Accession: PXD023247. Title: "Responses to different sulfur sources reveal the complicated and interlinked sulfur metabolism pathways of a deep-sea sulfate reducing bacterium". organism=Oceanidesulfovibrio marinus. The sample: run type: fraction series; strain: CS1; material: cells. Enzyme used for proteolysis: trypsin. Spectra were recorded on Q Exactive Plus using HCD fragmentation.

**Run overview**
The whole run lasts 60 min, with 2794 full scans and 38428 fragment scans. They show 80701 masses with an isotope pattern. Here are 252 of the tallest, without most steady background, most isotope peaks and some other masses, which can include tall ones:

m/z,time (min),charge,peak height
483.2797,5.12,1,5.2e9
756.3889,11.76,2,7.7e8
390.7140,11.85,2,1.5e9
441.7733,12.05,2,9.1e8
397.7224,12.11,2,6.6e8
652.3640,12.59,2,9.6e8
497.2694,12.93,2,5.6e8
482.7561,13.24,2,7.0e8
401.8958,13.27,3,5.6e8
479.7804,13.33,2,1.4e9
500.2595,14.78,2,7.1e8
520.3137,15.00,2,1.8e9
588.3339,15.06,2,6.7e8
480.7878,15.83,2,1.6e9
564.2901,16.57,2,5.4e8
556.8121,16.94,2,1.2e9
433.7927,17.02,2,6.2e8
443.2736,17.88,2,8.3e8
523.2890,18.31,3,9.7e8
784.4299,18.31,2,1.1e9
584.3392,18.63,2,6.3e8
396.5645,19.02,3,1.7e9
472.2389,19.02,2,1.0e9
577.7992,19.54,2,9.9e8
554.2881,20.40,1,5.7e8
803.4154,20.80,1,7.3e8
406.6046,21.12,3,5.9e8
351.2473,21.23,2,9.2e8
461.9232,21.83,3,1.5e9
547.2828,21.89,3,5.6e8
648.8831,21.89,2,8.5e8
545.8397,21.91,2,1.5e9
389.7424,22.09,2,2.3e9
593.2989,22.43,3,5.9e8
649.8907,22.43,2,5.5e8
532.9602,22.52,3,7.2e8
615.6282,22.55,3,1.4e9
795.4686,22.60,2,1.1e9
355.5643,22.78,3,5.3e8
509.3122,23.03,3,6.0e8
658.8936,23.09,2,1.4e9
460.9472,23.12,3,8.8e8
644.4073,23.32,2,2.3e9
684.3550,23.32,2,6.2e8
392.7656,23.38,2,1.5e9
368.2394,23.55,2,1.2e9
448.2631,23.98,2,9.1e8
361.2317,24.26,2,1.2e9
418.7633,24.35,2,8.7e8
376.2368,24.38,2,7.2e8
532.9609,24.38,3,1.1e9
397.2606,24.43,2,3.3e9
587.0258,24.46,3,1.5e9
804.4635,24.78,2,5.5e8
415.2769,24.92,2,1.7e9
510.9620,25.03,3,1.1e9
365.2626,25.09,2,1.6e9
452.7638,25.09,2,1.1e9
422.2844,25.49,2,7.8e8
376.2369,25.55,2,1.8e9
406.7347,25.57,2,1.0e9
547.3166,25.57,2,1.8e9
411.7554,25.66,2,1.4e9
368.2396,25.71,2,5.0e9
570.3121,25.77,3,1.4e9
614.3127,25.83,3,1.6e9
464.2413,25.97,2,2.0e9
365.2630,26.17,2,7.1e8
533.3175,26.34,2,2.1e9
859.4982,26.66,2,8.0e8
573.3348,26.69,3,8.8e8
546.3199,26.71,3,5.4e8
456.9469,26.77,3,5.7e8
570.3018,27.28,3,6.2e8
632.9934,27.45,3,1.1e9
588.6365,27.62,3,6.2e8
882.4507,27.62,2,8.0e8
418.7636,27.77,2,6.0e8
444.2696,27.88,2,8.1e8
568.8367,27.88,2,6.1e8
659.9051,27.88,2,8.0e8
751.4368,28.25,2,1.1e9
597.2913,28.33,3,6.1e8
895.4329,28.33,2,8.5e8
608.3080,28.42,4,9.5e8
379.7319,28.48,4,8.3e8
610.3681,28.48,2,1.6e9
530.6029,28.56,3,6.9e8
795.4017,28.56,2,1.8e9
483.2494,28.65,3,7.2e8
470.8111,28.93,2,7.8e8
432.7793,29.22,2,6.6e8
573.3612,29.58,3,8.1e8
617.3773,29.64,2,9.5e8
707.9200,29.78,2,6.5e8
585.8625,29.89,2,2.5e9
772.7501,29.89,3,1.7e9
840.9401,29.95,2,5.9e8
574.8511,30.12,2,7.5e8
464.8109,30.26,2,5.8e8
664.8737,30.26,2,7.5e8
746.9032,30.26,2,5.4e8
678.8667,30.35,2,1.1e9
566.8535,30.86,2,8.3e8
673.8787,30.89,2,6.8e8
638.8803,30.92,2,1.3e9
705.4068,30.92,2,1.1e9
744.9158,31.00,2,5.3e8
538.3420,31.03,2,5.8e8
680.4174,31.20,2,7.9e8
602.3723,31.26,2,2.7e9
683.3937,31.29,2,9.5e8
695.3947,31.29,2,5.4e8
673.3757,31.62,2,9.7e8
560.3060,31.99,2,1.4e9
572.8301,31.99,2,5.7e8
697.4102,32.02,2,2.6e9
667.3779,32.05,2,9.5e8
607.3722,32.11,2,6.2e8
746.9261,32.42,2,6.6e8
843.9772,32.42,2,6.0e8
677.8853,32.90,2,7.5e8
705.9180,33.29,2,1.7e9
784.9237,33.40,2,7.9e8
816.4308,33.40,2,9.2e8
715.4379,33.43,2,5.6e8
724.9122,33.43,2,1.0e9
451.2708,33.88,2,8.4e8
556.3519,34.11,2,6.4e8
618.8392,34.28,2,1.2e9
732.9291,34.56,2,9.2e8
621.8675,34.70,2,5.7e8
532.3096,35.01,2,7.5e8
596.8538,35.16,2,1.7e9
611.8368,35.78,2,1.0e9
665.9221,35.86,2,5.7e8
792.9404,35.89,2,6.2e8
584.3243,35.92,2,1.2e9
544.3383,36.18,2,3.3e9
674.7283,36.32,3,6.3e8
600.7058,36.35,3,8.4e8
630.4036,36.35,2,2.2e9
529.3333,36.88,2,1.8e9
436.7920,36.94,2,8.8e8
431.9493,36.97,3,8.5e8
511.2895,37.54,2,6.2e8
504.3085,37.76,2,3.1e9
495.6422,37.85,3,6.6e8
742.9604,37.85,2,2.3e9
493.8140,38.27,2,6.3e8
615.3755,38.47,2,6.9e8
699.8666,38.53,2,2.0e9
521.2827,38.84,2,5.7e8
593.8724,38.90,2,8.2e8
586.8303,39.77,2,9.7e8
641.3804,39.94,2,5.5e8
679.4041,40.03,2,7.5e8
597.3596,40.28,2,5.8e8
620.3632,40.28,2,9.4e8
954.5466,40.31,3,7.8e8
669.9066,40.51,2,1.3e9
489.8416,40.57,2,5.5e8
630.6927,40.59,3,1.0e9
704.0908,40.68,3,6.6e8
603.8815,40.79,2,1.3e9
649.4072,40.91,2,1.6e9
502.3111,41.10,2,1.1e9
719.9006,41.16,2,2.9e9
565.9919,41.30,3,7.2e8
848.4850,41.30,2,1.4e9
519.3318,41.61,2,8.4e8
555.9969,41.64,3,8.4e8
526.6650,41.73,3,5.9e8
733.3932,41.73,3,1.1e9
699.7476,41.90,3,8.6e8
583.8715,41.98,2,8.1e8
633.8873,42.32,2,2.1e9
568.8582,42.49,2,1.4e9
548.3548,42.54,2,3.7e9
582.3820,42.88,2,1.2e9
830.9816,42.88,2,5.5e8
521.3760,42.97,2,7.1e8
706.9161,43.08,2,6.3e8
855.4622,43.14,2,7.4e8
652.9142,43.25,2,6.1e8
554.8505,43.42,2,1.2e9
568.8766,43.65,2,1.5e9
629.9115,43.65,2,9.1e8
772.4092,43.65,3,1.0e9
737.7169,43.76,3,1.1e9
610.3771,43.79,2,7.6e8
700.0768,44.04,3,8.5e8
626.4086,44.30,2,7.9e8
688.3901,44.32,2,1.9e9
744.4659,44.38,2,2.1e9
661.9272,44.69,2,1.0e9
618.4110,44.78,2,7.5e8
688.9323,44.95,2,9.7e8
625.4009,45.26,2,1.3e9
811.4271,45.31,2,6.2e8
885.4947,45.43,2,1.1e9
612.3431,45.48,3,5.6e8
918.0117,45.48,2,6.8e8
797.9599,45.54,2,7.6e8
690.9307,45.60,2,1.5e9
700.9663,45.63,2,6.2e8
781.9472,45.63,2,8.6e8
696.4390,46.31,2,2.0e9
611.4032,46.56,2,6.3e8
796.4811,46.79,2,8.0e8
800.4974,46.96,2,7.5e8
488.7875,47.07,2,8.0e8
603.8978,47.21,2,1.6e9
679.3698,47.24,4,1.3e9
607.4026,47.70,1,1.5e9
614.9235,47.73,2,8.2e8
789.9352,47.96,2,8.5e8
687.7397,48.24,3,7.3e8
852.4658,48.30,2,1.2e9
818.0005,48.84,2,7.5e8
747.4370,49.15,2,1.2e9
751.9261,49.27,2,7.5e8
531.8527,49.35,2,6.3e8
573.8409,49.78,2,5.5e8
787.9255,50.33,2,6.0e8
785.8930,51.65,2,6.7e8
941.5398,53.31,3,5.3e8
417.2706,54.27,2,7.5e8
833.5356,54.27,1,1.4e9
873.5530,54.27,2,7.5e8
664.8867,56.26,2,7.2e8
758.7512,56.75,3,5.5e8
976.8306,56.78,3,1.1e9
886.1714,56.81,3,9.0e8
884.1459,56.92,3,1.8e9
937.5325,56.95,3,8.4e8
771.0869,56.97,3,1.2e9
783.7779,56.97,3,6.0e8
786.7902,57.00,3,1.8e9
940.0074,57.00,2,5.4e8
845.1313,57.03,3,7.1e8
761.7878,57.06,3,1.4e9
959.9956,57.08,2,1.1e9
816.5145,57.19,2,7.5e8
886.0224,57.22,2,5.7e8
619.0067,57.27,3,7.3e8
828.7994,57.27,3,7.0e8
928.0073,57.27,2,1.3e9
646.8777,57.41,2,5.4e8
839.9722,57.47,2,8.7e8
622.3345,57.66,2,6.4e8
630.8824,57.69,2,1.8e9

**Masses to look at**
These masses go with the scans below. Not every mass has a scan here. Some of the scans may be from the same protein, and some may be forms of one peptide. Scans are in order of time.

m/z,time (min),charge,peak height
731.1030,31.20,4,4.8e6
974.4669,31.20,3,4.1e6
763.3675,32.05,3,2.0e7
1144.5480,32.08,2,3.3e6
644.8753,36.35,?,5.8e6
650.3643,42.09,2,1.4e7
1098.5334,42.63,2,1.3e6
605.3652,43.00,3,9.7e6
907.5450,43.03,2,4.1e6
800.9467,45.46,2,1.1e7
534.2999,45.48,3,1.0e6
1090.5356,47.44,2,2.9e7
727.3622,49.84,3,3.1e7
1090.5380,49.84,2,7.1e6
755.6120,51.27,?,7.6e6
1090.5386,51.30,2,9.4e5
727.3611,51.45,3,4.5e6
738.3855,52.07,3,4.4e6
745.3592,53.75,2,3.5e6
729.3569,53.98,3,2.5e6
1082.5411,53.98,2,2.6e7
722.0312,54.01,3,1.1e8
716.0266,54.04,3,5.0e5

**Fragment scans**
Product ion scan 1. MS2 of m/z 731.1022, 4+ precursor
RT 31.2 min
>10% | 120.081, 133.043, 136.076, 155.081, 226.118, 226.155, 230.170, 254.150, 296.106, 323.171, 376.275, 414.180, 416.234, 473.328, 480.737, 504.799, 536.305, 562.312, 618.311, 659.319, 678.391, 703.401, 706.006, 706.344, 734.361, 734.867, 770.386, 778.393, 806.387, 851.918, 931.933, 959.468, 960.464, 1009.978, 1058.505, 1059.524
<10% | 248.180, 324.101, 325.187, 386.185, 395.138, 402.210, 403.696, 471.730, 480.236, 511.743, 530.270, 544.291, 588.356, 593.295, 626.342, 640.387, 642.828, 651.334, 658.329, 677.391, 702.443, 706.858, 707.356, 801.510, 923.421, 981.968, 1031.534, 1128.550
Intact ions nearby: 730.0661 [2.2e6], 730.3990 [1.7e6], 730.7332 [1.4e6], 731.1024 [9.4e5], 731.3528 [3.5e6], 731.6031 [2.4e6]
Peptide candidates:
1. [TMT6plex]-AN[Deamidated]QDFPGVC[Carbamidomethyl]YAGC[Carbamidomethyl]QDK[TMT6plex]DC[Carbamidomethyl]K[TMT6plex] [almost certain, 98%]
From: DNA-binding protein (DQK91_02455, A0A6P1ZLI1)
Marked peaks: 376.28 y1, 536.31 y2, 651.33 y3, 504.80 y4++, 562.31 y5++, 626.34 y6++, 734.87 y8++, 770.39 y9++, 851.92 y10++, 931.93 y11++, 1009.98 y13++, 1058.51 y14++, 706.01 y14+++, 416.23 b2, 544.29 b3, 659.32 b4, 806.39 b5, 960.46 b7, 1059.52 b8, 923.42 y11-NH3++, 778.39 a5, 1031.53 a8, 155.08 internal-PG, 254.15 internal-PGV, 296.11 internal-C[Carbamidomethyl]Y-CO, 324.10 internal-C[Carbamidomethyl]Y, 395.14 internal-C[Carbamidomethyl]YA, 414.18 internal-PGVC[Carbamidomethyl], 120.08 imm F, 133.04 imm C(cam), 136.08 imm Y, 230.17 whole tag, 706.34 y14+++ 13C

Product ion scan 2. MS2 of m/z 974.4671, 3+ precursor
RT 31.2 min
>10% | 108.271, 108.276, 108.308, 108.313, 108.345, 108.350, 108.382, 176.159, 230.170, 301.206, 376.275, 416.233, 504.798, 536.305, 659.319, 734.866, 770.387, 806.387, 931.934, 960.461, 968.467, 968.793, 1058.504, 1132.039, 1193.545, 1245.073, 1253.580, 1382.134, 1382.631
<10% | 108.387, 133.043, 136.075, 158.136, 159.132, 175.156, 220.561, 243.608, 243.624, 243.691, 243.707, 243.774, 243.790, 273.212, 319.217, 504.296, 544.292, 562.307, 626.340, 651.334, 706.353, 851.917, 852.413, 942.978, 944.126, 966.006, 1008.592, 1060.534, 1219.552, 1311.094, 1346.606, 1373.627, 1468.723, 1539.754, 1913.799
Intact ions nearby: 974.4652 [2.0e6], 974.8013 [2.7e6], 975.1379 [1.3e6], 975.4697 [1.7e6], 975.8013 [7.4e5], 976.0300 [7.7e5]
Same neutral mass as scan 1, at another charge and at about the same time. Recurring here: scan 1's y4++, y5++, y6++, y8++, y9++, y10++, y11++ and y14++.
Peptide candidates:
1. [TMT6plex]-AN[Deamidated]QDFPGVC[Carbamidomethyl]YAGC[Carbamidomethyl]QDK[TMT6plex]DC[Carbamidomethyl]K[TMT6plex] [almost certain, 99%]
From: DNA-binding protein (DQK91_02455, A0A6P1ZLI1)
Marked peaks: 376.28 y1, 536.31 y2, 651.33 y3, 1008.59 y4, 504.80 y4++, 562.31 y5++, 626.34 y6++, 706.35 y7++, 1468.72 y8, 734.87 y8++, 1539.75 y9, 770.39 y9++, 851.92 y10++, 931.93 y11++, 1058.50 y14++, 1132.04 y15++, 1253.58 y17++, 1311.09 y18++, 301.21 b1, 416.23 b2, 544.29 b3, 659.32 b4, 806.39 b5, 960.46 b7, 1219.55 b9, 1382.63 b10, 1913.80 b15, 1193.55 b17++, 1245.07 y17-NH3++, 273.21 a1, 968.47 p-H2O+++, 968.79 p-NH3+++, 133.04 imm C(cam), 136.08 imm Y, 230.17 whole tag, 852.41 y10++ 13C

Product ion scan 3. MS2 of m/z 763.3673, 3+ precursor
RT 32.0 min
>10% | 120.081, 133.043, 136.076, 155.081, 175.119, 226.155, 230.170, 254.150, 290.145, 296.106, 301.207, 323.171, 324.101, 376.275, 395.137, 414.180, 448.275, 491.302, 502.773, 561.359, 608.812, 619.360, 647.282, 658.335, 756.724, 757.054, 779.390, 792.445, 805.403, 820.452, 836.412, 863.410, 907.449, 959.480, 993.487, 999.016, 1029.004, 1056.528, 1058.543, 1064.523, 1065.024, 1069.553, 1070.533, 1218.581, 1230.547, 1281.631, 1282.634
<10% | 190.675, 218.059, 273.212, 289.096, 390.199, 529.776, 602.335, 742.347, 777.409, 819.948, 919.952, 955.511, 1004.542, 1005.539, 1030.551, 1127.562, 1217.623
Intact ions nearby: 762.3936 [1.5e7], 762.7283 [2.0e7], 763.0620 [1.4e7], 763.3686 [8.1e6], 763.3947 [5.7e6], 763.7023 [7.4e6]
Peptide candidates:
1. [TMT6plex]-ANQDFPGVC[Carbamidomethyl]YAGC[Carbamidomethyl]QDK[TMT6plex] [almost certain, 99%]
From: DNA-binding protein (DQK91_02455, A0A6P1ZLI1)
Marked peaks: 376.28 y1, 491.30 y2, 619.36 y3, 779.39 y4, 390.20 y4++, 836.41 y5, 907.45 y6, 1230.55 y8, 742.35 y11++, 301.21 b1, 658.34 b4, 805.40 b5, 959.48 b7, 1058.54 b8, 1218.58 b9, 602.34 y3-NH3, 273.21 a1, 777.41 a5, 1030.55 a8, 254.15 internal-PGV, 289.10 internal-AGC[Carbamidomethyl], 395.14 internal-C[Carbamidomethyl]YA, 414.18 internal-PGVC[Carbamidomethyl], 120.08 imm F, 133.04 imm C(cam), 136.08 imm Y, 230.17 whole tag
Probably mixed in: [TMT6plex]-AFISSGYNPDK[TMT6plex]PMEDR, 3+, precursor 762.39. Ions: 175.12 y1, 290.15 y2, 448.28 b2, 561.36 b3, 647.28 y5, 792.45 b6, 955.51 b7, 1004.54 y6, 1069.55 b8, 1281.63 b10

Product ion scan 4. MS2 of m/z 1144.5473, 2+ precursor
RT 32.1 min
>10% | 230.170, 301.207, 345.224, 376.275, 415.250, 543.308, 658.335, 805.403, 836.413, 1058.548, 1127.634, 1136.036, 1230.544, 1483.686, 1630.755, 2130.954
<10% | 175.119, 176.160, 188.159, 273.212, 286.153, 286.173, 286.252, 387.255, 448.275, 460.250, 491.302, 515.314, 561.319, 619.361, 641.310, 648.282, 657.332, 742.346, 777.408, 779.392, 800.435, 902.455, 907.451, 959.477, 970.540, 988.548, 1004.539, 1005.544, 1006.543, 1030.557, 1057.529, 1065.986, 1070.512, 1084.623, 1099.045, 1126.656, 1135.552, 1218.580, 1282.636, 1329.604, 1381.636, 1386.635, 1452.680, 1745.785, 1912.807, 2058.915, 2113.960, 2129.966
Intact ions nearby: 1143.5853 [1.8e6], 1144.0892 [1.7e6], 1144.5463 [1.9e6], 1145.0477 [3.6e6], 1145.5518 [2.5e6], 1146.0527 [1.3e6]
The same neutral mass as scan 3, at another charge and at about the same time. The peaks in common include that scan's y1, y2, y3, y4, y5, y6, y8 and y11++.
Peptide candidates:
1. [TMT6plex]-ANQDFPGVC[Carbamidomethyl]YAGC[Carbamidomethyl]QDK[TMT6plex] [almost certain, 99%]
From: DNA-binding protein (DQK91_02455, A0A6P1ZLI1)
Marked peaks: 376.28 y1, 491.30 y2, 619.36 y3, 779.39 y4, 836.41 y5, 907.45 y6, 1070.51 y7, 1230.54 y8, 1329.60 y9, 1386.64 y10, 1483.69 y11, 742.35 y11++, 1630.76 y12, 1745.79 y13, 301.21 b1, 415.25 b2, 543.31 b3, 658.34 b4, 805.40 b5, 902.46 b6, 959.48 b7, 1058.55 b8, 1218.58 b9, 1381.64 b10, 1452.68 b11, 1912.81 b15, 641.31 b4-NH3, 273.21 a1, 387.26 a2, 515.31 a3, 777.41 a5, 1030.56 a8, 1136.04 p-NH3++, 648.28 internal-PGVC[Carbamidomethyl]YA, 230.17 whole tag

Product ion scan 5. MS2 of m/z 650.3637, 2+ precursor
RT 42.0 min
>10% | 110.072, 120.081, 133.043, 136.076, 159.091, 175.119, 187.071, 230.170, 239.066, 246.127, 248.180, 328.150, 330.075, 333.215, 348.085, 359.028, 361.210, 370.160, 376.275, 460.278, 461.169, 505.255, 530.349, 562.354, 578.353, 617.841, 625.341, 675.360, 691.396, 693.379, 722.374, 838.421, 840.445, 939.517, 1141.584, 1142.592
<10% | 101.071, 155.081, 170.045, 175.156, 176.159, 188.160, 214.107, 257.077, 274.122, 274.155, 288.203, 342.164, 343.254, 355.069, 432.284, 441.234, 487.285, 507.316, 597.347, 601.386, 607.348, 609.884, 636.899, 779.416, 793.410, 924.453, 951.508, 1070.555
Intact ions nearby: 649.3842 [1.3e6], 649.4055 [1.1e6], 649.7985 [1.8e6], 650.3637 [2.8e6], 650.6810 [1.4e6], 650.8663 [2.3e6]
Peptide candidates:
1. [TMT6plex]-MVFDAMK[TMT6plex] [almost certain, 99%]
From: DNA-binding protein (DQK91_02455, A0A6P1ZLI1)
Marked peaks: 376.28 y1, 507.32 y2, 578.35 y3, 693.38 y4, 840.45 y5, 939.52 y6, 361.21 b1, 460.28 b2, 607.35 b3, 722.37 b4, 793.41 b5, 924.45 b6, 333.22 a1, 432.28 a2, 120.08 imm F, 230.17 whole tag

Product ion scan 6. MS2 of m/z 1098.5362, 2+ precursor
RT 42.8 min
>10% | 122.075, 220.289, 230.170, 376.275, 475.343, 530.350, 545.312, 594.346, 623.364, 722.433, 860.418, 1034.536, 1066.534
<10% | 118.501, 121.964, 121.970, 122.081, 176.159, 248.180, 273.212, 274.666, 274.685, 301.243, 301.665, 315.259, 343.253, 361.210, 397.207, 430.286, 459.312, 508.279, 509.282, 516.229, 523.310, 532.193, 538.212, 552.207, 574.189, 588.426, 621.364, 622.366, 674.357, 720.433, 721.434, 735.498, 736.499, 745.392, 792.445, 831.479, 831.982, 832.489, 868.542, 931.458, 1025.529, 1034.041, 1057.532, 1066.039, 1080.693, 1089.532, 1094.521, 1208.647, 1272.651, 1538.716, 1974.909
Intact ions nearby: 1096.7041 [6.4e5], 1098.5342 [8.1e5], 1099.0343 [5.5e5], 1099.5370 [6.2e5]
Peptide candidates:
1. [TMT6plex]-LSDEADAYM[Oxidation]VFDAM[Oxidation]K[TMT6plex] [almost certain, 99%]
From: DNA-binding protein (DQK91_02455, A0A6P1ZLI1)
Marked peaks: 376.28 y1, 523.31 y2, 594.35 y3, 343.25 b1, 430.29 b2, 545.31 b3, 674.36 b4, 745.39 b5, 860.42 b6, 931.46 b7, 1094.52 b8, 459.31 y2-CH4SO, 530.35 y3-CH4SO, 792.45 y5-CH4SO, 1272.65 y9-CH4SO, 1538.72 b12-CH4SO, 315.26 a1, 1066.53 p-CH4SO++, 1089.53 p-H2O++, 230.17 whole tag

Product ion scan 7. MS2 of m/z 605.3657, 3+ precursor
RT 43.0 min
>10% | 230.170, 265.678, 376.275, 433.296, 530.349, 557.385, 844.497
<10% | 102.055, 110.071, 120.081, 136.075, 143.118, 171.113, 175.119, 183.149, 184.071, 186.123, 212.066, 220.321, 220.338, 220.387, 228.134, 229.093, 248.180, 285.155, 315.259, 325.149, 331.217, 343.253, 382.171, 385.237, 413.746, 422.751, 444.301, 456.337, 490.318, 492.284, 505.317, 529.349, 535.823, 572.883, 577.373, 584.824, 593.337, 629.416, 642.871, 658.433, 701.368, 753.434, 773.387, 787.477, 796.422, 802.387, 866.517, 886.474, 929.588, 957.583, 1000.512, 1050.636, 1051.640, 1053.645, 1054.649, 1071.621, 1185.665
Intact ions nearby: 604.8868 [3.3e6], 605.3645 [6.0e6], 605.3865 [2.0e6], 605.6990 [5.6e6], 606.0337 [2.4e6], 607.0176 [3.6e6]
Peptide candidates:
1. [TMT6plex]-TLLTEGLNNVPGK[TMT6plex] [almost certain, 99%]
From: Ribonucleoside triphosphate reductase (E8L03_12815, A0ABX6NGK4)
Marked peaks: 376.28 y1, 433.30 y2, 530.35 y3, 265.68 y3++, 629.42 y4, 331.22 b1, 444.30 b2, 557.39 b3, 658.43 b4, 787.48 b5, 844.50 b6, 957.58 b7, 1071.62 b8, 1185.67 b9, 929.59 a7, 143.12 internal-GL-CO, 171.11 internal-GL, 228.13 internal-LN, 229.09 internal-NN, 285.16 internal-GLN, 102.06 imm E, 230.17 whole tag

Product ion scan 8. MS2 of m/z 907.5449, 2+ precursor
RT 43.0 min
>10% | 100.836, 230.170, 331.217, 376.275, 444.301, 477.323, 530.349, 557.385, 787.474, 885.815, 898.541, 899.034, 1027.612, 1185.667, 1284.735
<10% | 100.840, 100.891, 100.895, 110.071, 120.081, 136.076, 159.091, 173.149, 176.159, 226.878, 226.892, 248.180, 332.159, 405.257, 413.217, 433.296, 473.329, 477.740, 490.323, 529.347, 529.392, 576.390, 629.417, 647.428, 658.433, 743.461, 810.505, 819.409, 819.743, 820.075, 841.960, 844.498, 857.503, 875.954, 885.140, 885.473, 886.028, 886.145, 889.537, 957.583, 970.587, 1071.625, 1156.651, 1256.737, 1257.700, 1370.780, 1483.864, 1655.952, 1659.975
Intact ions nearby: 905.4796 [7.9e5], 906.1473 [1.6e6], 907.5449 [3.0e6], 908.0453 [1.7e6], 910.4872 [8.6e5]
The same neutral mass as scan 7, in a different charge state and at about the same time. The peaks in common include scan 7's b6, b7, b8, b9, y1, y2, y3 and y4.
Peptide candidates:
1. [TMT6plex]-TLLTEGLNNVPGK[TMT6plex] [almost certain, 99%]
From: Ribonucleoside triphosphate reductase (E8L03_12815, A0ABX6NGK4)
Marked peaks: 376.28 y1, 433.30 y2, 530.35 y3, 629.42 y4, 743.46 y5, 857.50 y6, 970.59 y7, 1027.61 y8, 1156.65 y9, 1257.70 y10, 1370.78 y11, 1483.86 y12, 331.22 b1, 444.30 b2, 557.39 b3, 658.43 b4, 787.47 b5, 844.50 b6, 957.58 b7, 1071.63 b8, 1185.67 b9, 1284.74 b10, 529.39 a3, 1256.74 a10, 898.54 p-H2O++, 899.03 p-NH3++, 230.17 whole tag

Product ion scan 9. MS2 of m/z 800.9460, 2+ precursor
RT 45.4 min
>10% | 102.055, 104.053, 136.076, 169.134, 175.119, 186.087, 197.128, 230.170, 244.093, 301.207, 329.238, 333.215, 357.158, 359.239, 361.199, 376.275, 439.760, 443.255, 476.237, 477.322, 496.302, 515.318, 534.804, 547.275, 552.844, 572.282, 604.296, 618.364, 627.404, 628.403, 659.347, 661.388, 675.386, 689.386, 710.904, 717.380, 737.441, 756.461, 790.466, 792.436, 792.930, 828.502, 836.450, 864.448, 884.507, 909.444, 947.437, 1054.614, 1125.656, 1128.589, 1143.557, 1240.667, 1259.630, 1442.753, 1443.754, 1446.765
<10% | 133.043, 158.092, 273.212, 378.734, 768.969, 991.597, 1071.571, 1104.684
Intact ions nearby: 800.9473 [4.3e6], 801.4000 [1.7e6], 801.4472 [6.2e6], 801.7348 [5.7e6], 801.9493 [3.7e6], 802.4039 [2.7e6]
Peptide candidates:
1. [TMT6plex]-MDAGLFPYTK[TMT6plex] [almost certain, 99%]
From: Ribonucleoside triphosphate reductase (E8L03_12815, A0ABX6NGK4)
Marked peaks: 376.28 y1, 477.32 y2, 737.44 y4, 884.51 y5, 1054.61 y7, 1125.66 y8, 1240.67 y9, 476.24 b2, 547.28 b3, 604.30 b4, 717.38 b5, 864.45 b6, 333.22 a1, 689.39 a5, 836.45 a6, 792.44 p-NH3++, 244.09 internal-DAG, 104.05 imm M, 136.08 imm Y, 230.17 whole tag
Probably mixed in: [TMT6plex]-VWLQEADGMPVC[Carbamidomethyl]QGQDALR, 3+, precursor 801.40. Ions: 175.12 y1, 359.24 y3, 515.32 b2, 628.40 b3, 659.35 y6, 756.46 b4, 947.44 y8, 1071.57 b7, 1128.59 b8, 1143.56 y10, 1259.63 b9

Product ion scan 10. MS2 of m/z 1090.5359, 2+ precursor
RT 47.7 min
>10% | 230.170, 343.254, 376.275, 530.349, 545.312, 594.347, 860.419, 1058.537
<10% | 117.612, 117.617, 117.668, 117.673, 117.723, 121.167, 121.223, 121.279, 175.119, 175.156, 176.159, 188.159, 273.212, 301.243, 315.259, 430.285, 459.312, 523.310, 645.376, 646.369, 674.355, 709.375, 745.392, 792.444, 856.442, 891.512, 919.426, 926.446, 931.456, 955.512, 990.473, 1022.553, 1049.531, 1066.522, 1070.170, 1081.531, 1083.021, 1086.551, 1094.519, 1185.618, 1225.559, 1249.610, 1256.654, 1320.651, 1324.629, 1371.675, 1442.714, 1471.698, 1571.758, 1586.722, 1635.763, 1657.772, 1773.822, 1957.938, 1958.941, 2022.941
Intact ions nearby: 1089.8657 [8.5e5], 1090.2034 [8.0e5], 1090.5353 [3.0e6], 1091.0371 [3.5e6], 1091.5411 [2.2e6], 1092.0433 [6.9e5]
Compared with scan 6, the neutral mass is about 16.00 Da lighter. The peaks in common include that scan's b4, b5, b6, b7, b8, y1, y2 and y3.
Peptide candidates:
1. [TMT6plex]-LSDEADAYMVFDAM[Oxidation]K[TMT6plex] [almost certain, 99%]
From: DNA-binding protein (DQK91_02455, A0A6P1ZLI1)
Marked peaks: 376.28 y1, 523.31 y2, 594.35 y3, 709.38 y4, 856.44 y5, 955.51 y6, 1086.55 y7, 1249.61 y8, 1320.65 y9, 1635.76 y12, 343.25 b1, 430.29 b2, 545.31 b3, 674.36 b4, 745.39 b5, 860.42 b6, 931.46 b7, 1094.52 b8, 1225.56 b9, 1324.63 b10, 1471.70 b11, 1586.72 b12, 1657.77 b13, 459.31 y2-CH4SO, 530.35 y3-CH4SO, 645.38 y4-CH4SO, 792.44 y5-CH4SO, 891.51 y6-CH4SO, 1022.55 y7-CH4SO, 1185.62 y8-CH4SO, 1256.65 y9-CH4SO, 1371.68 y10-CH4SO, 1442.71 y11-CH4SO, 1571.76 y12-CH4SO, 1773.82 y14-CH4SO, 315.26 a1, 1066.52 a8, 1058.54 p-CH4SO++, 1081.53 p-H2O++, 230.17 whole tag

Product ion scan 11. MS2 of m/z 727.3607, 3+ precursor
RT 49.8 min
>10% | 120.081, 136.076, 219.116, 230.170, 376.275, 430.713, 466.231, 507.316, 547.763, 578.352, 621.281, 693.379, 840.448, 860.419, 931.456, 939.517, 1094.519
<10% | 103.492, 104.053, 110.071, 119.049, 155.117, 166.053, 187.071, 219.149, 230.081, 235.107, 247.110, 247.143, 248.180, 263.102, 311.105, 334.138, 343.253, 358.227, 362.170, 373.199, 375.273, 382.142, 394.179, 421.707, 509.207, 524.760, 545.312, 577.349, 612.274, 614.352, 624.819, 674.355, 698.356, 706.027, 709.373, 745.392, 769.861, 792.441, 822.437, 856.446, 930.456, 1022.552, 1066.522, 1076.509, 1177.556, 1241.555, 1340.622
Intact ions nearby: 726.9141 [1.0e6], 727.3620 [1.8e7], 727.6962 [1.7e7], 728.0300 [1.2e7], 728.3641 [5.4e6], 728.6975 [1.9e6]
Same neutral mass as scan 10, at another charge, but 2 min later. A modification may sit on another residue here, which would move the fragments between the two sites. Recurring here: that scan's b1, b3, b4, b5, b6, b7, b8 and y1.
Peptide candidates:
1. [TMT6plex]-LSDEADAYM[Oxidation]VFDAMK[TMT6plex] [almost certain, 99%]
From: DNA-binding protein (DQK91_02455, A0A6P1ZLI1)
Marked peaks: 376.28 y1, 507.32 y2, 578.35 y3, 693.38 y4, 840.45 y5, 939.52 y6, 343.25 b1, 545.31 b3, 674.36 b4, 745.39 b5, 860.42 b6, 931.46 b7, 1094.52 b8, 1241.56 b9, 1340.62 b10, 822.44 y5-H2O, 1022.55 y7-CH4SO, 1076.51 b8-H2O, 1177.56 b9-CH4SO, 1066.52 a8, 706.03 p-CH4SO+++, 187.07 internal-AD, 219.12 internal-M[Oxidation]V-CO, 219.15 internal-VF-CO, 235.11 internal-AY, 247.11 internal-M[Oxidation]V, 247.14 internal-VF, 263.10 internal-FD, 311.11 internal-YM[Oxidation], 334.14 internal-FDA, 362.17 internal-VFD, 382.14 internal-AYM[Oxidation], 394.18 internal-M[Oxidation]VF, 509.21 internal-M[Oxidation]VFD, 104.05 imm M, 120.08 imm F, 136.08 imm Y, 230.17 whole tag

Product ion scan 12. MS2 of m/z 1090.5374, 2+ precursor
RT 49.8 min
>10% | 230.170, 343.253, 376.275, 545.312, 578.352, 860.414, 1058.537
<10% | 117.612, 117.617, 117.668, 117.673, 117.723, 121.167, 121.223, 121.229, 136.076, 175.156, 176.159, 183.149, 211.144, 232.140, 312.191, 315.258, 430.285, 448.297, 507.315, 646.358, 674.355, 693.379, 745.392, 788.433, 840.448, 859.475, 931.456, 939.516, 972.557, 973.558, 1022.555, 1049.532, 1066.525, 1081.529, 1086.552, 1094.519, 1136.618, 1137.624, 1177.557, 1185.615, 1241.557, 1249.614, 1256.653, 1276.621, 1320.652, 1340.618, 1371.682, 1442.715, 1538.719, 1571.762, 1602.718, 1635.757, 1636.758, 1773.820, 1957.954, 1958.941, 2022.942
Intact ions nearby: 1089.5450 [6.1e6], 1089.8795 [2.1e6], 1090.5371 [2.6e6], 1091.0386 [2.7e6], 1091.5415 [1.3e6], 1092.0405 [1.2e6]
Same neutral mass as scan 11, at another charge and at about the same time. Recurring here: that scan's b9, b10, y1, y2, y3, y4, y5 and y6.
Peptide candidates:
1. [TMT6plex]-LSDEADAYM[Oxidation]VFDAMK[TMT6plex] [almost certain, 99%]
From: DNA-binding protein (DQK91_02455, A0A6P1ZLI1)
Marked peaks: 376.28 y1, 507.32 y2, 578.35 y3, 693.38 y4, 840.45 y5, 939.52 y6, 1086.55 y7, 1249.61 y8, 1320.65 y9, 1635.76 y12, 343.25 b1, 430.29 b2, 545.31 b3, 674.36 b4, 745.39 b5, 860.41 b6, 931.46 b7, 1094.52 b8, 1241.56 b9, 1340.62 b10, 1602.72 b12, 1022.56 y7-CH4SO, 1185.62 y8-CH4SO, 1256.65 y9-CH4SO, 1371.68 y10-CH4SO, 1442.72 y11-CH4SO, 1571.76 y12-CH4SO, 1773.82 y14-CH4SO, 1177.56 b9-CH4SO, 1276.62 b10-CH4SO, 1538.72 b12-CH4SO, 315.26 a1, 646.36 a4, 1066.53 a8, 1058.54 p-CH4SO++, 1081.53 p-H2O++, 136.08 imm Y, 230.17 whole tag, 1636.76 y12 13C

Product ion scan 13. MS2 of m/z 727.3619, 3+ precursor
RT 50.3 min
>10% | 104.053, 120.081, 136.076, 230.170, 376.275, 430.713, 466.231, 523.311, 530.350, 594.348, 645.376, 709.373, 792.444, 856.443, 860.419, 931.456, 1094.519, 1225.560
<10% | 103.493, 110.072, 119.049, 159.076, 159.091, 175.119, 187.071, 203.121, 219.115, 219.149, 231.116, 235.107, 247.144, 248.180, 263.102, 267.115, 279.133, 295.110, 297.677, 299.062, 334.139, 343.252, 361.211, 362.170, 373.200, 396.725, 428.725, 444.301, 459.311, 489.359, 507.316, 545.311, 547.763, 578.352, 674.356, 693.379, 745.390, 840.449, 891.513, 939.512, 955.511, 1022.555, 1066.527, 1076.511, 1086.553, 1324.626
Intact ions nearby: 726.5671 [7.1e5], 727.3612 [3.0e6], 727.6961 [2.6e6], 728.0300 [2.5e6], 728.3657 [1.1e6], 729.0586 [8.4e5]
The same precursor as scan 11. A modification may sit on another residue here, which would move the fragments between the two sites. Shared peaks include that scan's b1, b3, b4, b5, b6, b7, b8 and y1.
Peptide candidates:
1. [TMT6plex]-LSDEADAYMVFDAM[Oxidation]K[TMT6plex] [almost certain, 99%]
From: DNA-binding protein (DQK91_02455, A0A6P1ZLI1)
Marked peaks: 376.28 y1, 523.31 y2, 594.35 y3, 297.68 y3++, 709.37 y4, 856.44 y5, 428.73 y5++, 955.51 y6, 1086.55 y7, 343.25 b1, 545.31 b3, 674.36 b4, 745.39 b5, 860.42 b6, 931.46 b7, 1094.52 b8, 1225.56 b9, 1324.63 b10, 459.31 y2-CH4SO, 530.35 y3-CH4SO, 645.38 y4-CH4SO, 792.44 y5-CH4SO, 396.73 y5-CH4SO++, 891.51 y6-CH4SO, 1022.56 y7-CH4SO, 1076.51 b8-H2O, 1066.53 a8, 159.08 internal-AD-CO, 187.07 internal-AD, 203.12 internal-MV-CO, 219.15 internal-VF-CO, 231.12 internal-MV, 235.11 internal-AY, 247.14 internal-VF, 263.10 internal-FD, 267.12 internal-YM-CO, 295.11 internal-YM, 334.14 internal-FDA, 362.17 internal-VFD, 104.05 imm M, 120.08 imm F, 136.08 imm Y, 230.17 whole tag

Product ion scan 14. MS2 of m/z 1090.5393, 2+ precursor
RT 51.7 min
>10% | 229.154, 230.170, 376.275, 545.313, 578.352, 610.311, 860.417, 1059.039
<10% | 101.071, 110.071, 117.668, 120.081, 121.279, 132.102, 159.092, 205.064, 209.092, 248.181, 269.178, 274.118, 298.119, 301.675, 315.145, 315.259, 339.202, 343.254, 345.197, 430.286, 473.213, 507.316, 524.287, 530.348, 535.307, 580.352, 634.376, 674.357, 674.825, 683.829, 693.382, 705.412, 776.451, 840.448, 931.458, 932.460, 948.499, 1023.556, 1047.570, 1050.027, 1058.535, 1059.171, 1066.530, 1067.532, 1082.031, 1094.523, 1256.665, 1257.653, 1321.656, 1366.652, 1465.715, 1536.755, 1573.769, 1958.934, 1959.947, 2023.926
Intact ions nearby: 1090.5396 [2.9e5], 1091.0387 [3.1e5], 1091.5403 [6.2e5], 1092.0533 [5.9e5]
Same neutral mass as scan 13, in a different charge state. A modification may sit on another residue here, which would move the fragments between the two sites. Recurring here: scan 13's b1, b3, b4, b6, b7, b8 and y1.
Peptide candidates:
1. [TMT6plex]-LSDEADAYM[Oxidation]VFDAMK[TMT6plex] [almost certain, 99%]
From: DNA-binding protein (DQK91_02455, A0A6P1ZLI1)
Marked peaks: 376.28 y1, 507.32 y2, 578.35 y3, 693.38 y4, 840.45 y5, 343.25 b1, 430.29 b2, 545.31 b3, 674.36 b4, 860.42 b6, 931.46 b7, 1094.52 b8, 315.26 a1, 1066.53 a8, 1058.54 p-CH4SO++, 1082.03 p-NH3++, 120.08 imm F, 230.17 whole tag, 932.46 b7 13C, 1067.53 a8 13C

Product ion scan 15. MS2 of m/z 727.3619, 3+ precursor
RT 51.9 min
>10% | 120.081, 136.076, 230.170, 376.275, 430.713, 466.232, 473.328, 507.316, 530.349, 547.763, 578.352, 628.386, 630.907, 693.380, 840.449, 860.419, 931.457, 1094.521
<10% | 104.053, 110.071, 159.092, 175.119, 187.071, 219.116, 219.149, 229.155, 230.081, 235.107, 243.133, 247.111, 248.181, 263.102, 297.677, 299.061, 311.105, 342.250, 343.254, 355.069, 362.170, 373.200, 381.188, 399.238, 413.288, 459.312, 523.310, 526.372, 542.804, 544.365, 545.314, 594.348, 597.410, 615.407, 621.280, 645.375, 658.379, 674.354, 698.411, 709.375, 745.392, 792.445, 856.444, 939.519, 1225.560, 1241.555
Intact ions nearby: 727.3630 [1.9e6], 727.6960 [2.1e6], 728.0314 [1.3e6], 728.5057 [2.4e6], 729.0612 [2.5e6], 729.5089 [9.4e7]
Same precursor as scan 13, but 2 min later. A modification may sit on another residue here, which would move the fragments between the two sites. Recurring here: that scan's b1, b3, b4, b5, b6, b7, b8 and y1.
Peptide candidates:
1. [TMT6plex]-LSDEADAYM[Oxidation]VFDAMK[TMT6plex] [almost certain, 99%]
From: DNA-binding protein (DQK91_02455, A0A6P1ZLI1)
Marked peaks: 376.28 y1, 507.32 y2, 578.35 y3, 693.38 y4, 840.45 y5, 939.52 y6, 343.25 b1, 545.31 b3, 674.35 b4, 745.39 b5, 860.42 b6, 931.46 b7, 1094.52 b8, 1241.56 b9, 187.07 internal-AD, 219.12 internal-M[Oxidation]V-CO, 235.11 internal-AY, 247.11 internal-M[Oxidation]V, 263.10 internal-FD, 311.11 internal-YM[Oxidation], 362.17 internal-VFD, 104.05 imm M, 120.08 imm F, 136.08 imm Y, 230.17 whole tag

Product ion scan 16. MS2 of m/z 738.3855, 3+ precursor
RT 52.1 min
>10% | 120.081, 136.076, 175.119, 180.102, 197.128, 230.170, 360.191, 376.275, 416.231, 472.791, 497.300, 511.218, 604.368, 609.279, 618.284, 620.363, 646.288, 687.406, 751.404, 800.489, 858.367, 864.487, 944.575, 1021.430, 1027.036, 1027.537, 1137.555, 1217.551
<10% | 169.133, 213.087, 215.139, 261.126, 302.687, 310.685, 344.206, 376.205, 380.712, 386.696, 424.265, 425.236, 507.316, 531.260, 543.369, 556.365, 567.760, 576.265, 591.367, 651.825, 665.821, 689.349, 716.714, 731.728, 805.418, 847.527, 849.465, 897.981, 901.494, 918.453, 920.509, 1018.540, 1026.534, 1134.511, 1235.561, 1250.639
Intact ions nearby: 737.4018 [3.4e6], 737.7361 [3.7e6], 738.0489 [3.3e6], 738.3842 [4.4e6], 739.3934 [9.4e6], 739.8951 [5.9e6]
Peptide candidates: unidentified
A peptide near this m/z would explain some peaks: [TMT6plex]-GEDDPDYLTIIM[Oxidation]PMK[TMT6plex], 3+, precursor 738.05. Ions: 376.28 y1, 416.23 b2, 507.32 y2, 531.26 b3, 604.37 y3, 646.29 b4, 751.40 y4, 858.37 b6, 864.49 y5, 1021.43 b7, 1134.51 b8, 1235.56 b9

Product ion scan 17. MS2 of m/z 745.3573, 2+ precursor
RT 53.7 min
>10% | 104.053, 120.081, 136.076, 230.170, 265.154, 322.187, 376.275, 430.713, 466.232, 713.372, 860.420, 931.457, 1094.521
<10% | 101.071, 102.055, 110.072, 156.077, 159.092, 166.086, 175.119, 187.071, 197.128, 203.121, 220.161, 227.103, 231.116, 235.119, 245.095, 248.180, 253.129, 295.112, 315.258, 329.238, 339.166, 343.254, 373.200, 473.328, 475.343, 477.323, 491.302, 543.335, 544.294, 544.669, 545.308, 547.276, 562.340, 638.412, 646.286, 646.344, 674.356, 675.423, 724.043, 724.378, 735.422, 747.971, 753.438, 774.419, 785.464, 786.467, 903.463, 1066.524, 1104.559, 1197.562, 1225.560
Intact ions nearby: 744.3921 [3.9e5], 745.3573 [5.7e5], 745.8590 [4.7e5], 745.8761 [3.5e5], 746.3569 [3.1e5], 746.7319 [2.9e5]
Relative to scan 10, this peptide measures about 690.36 Da lighter. The peaks in common include that scan's b1, b3, b4, b6, b7, b8 and b9. Shifted by that mass: scan 10's y5 to 166.09 (y1 here), y6 to 265.15 (y2 here).
Peptide candidates:
1. [TMT6plex]-LSDEADAYMVF [almost certain, 99%]
From: DNA-binding protein (DQK91_02455, A0A6P1ZLI1)
Marked peaks: 166.09 y1, 265.15 y2, 343.25 b1, 545.31 b3, 674.36 b4, 860.42 b6, 931.46 b7, 1094.52 b8, 1225.56 b9, 315.26 a1, 903.46 a7, 1066.52 a8, 1197.56 a9, 187.07 internal-AD, 203.12 internal-MV-CO, 231.12 internal-MV, 295.11 internal-YM, 102.06 imm E, 104.05 imm M, 120.08 imm F, 136.08 imm Y, 230.17 whole tag

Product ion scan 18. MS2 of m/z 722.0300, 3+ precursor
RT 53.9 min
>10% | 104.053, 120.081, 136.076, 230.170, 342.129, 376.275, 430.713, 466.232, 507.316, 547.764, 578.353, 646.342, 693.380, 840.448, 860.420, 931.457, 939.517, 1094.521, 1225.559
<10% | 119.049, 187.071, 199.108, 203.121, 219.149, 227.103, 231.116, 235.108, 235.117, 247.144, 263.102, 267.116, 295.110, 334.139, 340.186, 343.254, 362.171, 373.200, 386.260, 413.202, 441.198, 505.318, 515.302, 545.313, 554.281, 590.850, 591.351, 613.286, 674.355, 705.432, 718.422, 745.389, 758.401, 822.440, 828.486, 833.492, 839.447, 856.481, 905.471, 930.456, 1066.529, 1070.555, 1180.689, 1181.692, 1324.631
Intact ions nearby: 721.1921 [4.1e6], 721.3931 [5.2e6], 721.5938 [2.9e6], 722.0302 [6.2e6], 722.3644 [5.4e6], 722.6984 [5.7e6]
Compared with scan 10, the neutral mass is about 15.99 Da lighter. Recurring here: that scan's b4, b5, b6, b7, b8, b9, b10 and y1. Shifted by that mass: scan 10's y2 to 507.32, y3 to 578.35, y4 to 693.38, y5 to 840.45, y6 to 939.52.
Peptide candidates:
1. [TMT6plex]-LSDEADAYMVFDAMK[TMT6plex] [almost certain, 99%]
From: DNA-binding protein (DQK91_02455, A0A6P1ZLI1)
Marked peaks: 376.28 y1, 507.32 y2, 578.35 y3, 693.38 y4, 840.45 y5, 939.52 y6, 1070.56 y7, 343.25 b1, 545.31 b3, 674.36 b4, 745.39 b5, 860.42 b6, 931.46 b7, 1094.52 b8, 1225.56 b9, 1324.63 b10, 822.44 y5-H2O, 1066.53 a8, 187.07 internal-AD, 203.12 internal-MV-CO, 219.15 internal-VF-CO, 231.12 internal-MV, 235.11 internal-AY, 247.14 internal-VF, 263.10 internal-FD, 267.12 internal-YM-CO, 295.11 internal-YM, 334.14 internal-FDA, 362.17 internal-VFD, 104.05 imm M, 120.08 imm F, 136.08 imm Y, 230.17 whole tag
Probably mixed in: [TMT6plex]-GVEMPLPEDVIVAPELSENATPHLQTVEK[TMT6plex], 5+, precursor 720.99. Ions: 386.26 b2, 505.32 y2, 515.30 b3, 646.34 b4, 705.43 y4, 833.49 y5, 856.48 b6, 1180.69 y8

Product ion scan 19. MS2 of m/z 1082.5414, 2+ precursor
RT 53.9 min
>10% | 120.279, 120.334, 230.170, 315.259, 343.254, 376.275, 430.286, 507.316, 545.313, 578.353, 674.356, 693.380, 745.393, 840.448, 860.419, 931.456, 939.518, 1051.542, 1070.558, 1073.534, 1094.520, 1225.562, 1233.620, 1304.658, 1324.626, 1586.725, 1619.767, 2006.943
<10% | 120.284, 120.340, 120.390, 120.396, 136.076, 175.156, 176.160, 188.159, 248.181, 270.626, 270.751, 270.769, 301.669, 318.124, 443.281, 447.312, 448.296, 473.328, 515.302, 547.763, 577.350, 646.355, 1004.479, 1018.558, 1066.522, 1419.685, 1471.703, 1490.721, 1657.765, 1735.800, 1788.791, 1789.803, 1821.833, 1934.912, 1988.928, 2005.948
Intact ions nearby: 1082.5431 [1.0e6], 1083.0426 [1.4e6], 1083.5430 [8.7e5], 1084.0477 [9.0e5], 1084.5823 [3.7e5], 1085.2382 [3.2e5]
Same neutral mass as scan 18, in a different charge state and at about the same time. Recurring here: scan 18's b10, y1, y2, y3, y4, y5, y6 and y7.
Peptide candidates:
1. [TMT6plex]-LSDEADAYMVFDAMK[TMT6plex] [almost certain, 99%]
From: DNA-binding protein (DQK91_02455, A0A6P1ZLI1)
Marked peaks: 376.28 y1, 507.32 y2, 578.35 y3, 693.38 y4, 840.45 y5, 939.52 y6, 1070.56 y7, 1233.62 y8, 1304.66 y9, 1419.69 y10, 1490.72 y11, 1619.77 y12, 1821.83 y14, 343.25 b1, 430.29 b2, 545.31 b3, 674.36 b4, 745.39 b5, 860.42 b6, 931.46 b7, 1094.52 b8, 1225.56 b9, 1324.63 b10, 1471.70 b11, 1586.73 b12, 1657.77 b13, 1788.79 b14, 315.26 a1, 1066.52 a8, 1073.53 p-H2O++, 136.08 imm Y, 230.17 whole tag, 1789.80 b14 13C

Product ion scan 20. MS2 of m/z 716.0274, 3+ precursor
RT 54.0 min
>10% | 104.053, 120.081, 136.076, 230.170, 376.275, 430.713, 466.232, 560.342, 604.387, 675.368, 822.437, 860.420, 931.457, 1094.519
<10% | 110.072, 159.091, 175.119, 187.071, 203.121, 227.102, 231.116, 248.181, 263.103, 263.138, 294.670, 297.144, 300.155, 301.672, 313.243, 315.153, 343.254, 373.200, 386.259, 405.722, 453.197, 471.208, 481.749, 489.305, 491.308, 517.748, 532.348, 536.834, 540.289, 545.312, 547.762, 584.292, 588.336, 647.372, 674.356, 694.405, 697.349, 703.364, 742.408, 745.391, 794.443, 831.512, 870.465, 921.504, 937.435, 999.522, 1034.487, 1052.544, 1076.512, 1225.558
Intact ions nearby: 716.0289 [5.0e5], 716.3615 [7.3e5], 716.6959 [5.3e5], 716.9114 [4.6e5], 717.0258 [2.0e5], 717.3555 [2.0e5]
Peptide candidates: unassigned

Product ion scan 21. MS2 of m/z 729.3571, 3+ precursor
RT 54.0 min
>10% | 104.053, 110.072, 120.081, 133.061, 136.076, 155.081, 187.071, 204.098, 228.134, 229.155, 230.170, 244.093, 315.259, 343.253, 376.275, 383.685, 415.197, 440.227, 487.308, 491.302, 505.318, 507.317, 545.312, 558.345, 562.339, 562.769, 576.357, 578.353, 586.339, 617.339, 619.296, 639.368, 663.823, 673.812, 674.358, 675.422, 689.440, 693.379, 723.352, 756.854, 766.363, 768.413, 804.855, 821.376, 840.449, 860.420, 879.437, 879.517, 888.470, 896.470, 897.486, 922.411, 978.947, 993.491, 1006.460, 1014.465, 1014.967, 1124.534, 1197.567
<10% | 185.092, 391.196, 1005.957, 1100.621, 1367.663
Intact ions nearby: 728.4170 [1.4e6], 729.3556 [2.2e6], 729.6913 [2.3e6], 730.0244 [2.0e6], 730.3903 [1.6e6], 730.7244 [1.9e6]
Peptide candidates: unknown

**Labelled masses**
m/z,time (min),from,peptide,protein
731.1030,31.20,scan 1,[TMT6plex]-AN[Deamidated]QDFPGVC[Carbamidomethyl]YAGC[Carbamidomethyl]QDK[TMT6plex]DC[Carbamidomethyl]K[TMT6plex],DNA-binding protein (A0A6P1ZLI1)
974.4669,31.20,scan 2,[TMT6plex]-AN[Deamidated]QDFPGVC[Carbamidomethyl]YAGC[Carbamidomethyl]QDK[TMT6plex]DC[Carbamidomethyl]K[TMT6plex],DNA-binding protein (A0A6P1ZLI1)
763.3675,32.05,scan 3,[TMT6plex]-ANQDFPGVC[Carbamidomethyl]YAGC[Carbamidomethyl]QDK[TMT6plex],DNA-binding protein (A0A6P1ZLI1)
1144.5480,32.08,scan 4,[TMT6plex]-ANQDFPGVC[Carbamidomethyl]YAGC[Carbamidomethyl]QDK[TMT6plex],DNA-binding protein (A0A6P1ZLI1)
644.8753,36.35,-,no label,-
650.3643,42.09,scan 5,[TMT6plex]-MVFDAMK[TMT6plex],DNA-binding protein (A0A6P1ZLI1)
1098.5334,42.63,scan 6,[TMT6plex]-LSDEADAYM[Oxidation]VFDAM[Oxidation]K[TMT6plex],DNA-binding protein (A0A6P1ZLI1)
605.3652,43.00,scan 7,[TMT6plex]-TLLTEGLNNVPGK[TMT6plex],Ribonucleoside triphosphate reductase (A0ABX6NGK4)
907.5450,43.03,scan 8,[TMT6plex]-TLLTEGLNNVPGK[TMT6plex],Ribonucleoside triphosphate reductase (A0ABX6NGK4)
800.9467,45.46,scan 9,[TMT6plex]-MDAGLFPYTK[TMT6plex],Ribonucleoside triphosphate reductase (A0ABX6NGK4)
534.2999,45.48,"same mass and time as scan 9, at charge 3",[TMT6plex]-MDAGLFPYTK[TMT6plex],Ribonucleoside triphosphate reductase (A0ABX6NGK4)
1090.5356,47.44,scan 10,[TMT6plex]-LSDEADAYMVFDAM[Oxidation]K[TMT6plex],DNA-binding protein (A0A6P1ZLI1)
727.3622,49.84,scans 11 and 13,[TMT6plex]-LSDEADAYM[Oxidation]VFDAMK[TMT6plex],DNA-binding protein (A0A6P1ZLI1)
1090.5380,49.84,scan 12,[TMT6plex]-LSDEADAYM[Oxidation]VFDAMK[TMT6plex],DNA-binding protein (A0A6P1ZLI1)
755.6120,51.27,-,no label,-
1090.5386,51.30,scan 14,[TMT6plex]-LSDEADAYM[Oxidation]VFDAMK[TMT6plex],DNA-binding protein (A0A6P1ZLI1)
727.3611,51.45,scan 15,[TMT6plex]-LSDEADAYM[Oxidation]VFDAMK[TMT6plex],DNA-binding protein (A0A6P1ZLI1)
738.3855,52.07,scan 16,no label,-
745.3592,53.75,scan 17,[TMT6plex]-LSDEADAYMVF,DNA-binding protein (A0A6P1ZLI1)
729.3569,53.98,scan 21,no label,-
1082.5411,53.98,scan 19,[TMT6plex]-LSDEADAYMVFDAMK[TMT6plex],DNA-binding protein (A0A6P1ZLI1)
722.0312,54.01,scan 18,[TMT6plex]-LSDEADAYMVFDAMK[TMT6plex],DNA-binding protein (A0A6P1ZLI1)
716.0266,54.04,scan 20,no label,-

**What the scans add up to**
- Scans 1, 2, 3, 4, 5, 6, 10, 11, 12, 13, 14, 15, 17, 18 and 19: 5 peptides of DNA-binding protein (DQK91_02455, A0A6P1ZLI1). These scans cover residues 2-20 and 56-70 of its 116 residues.
- Scans 7, 8 and 9: 2 peptides of Ribonucleoside triphosphate reductase (E8L03_12815, A0ABX6NGK4). These scans cover residues 211-223 and 483-492 of its 730 residues.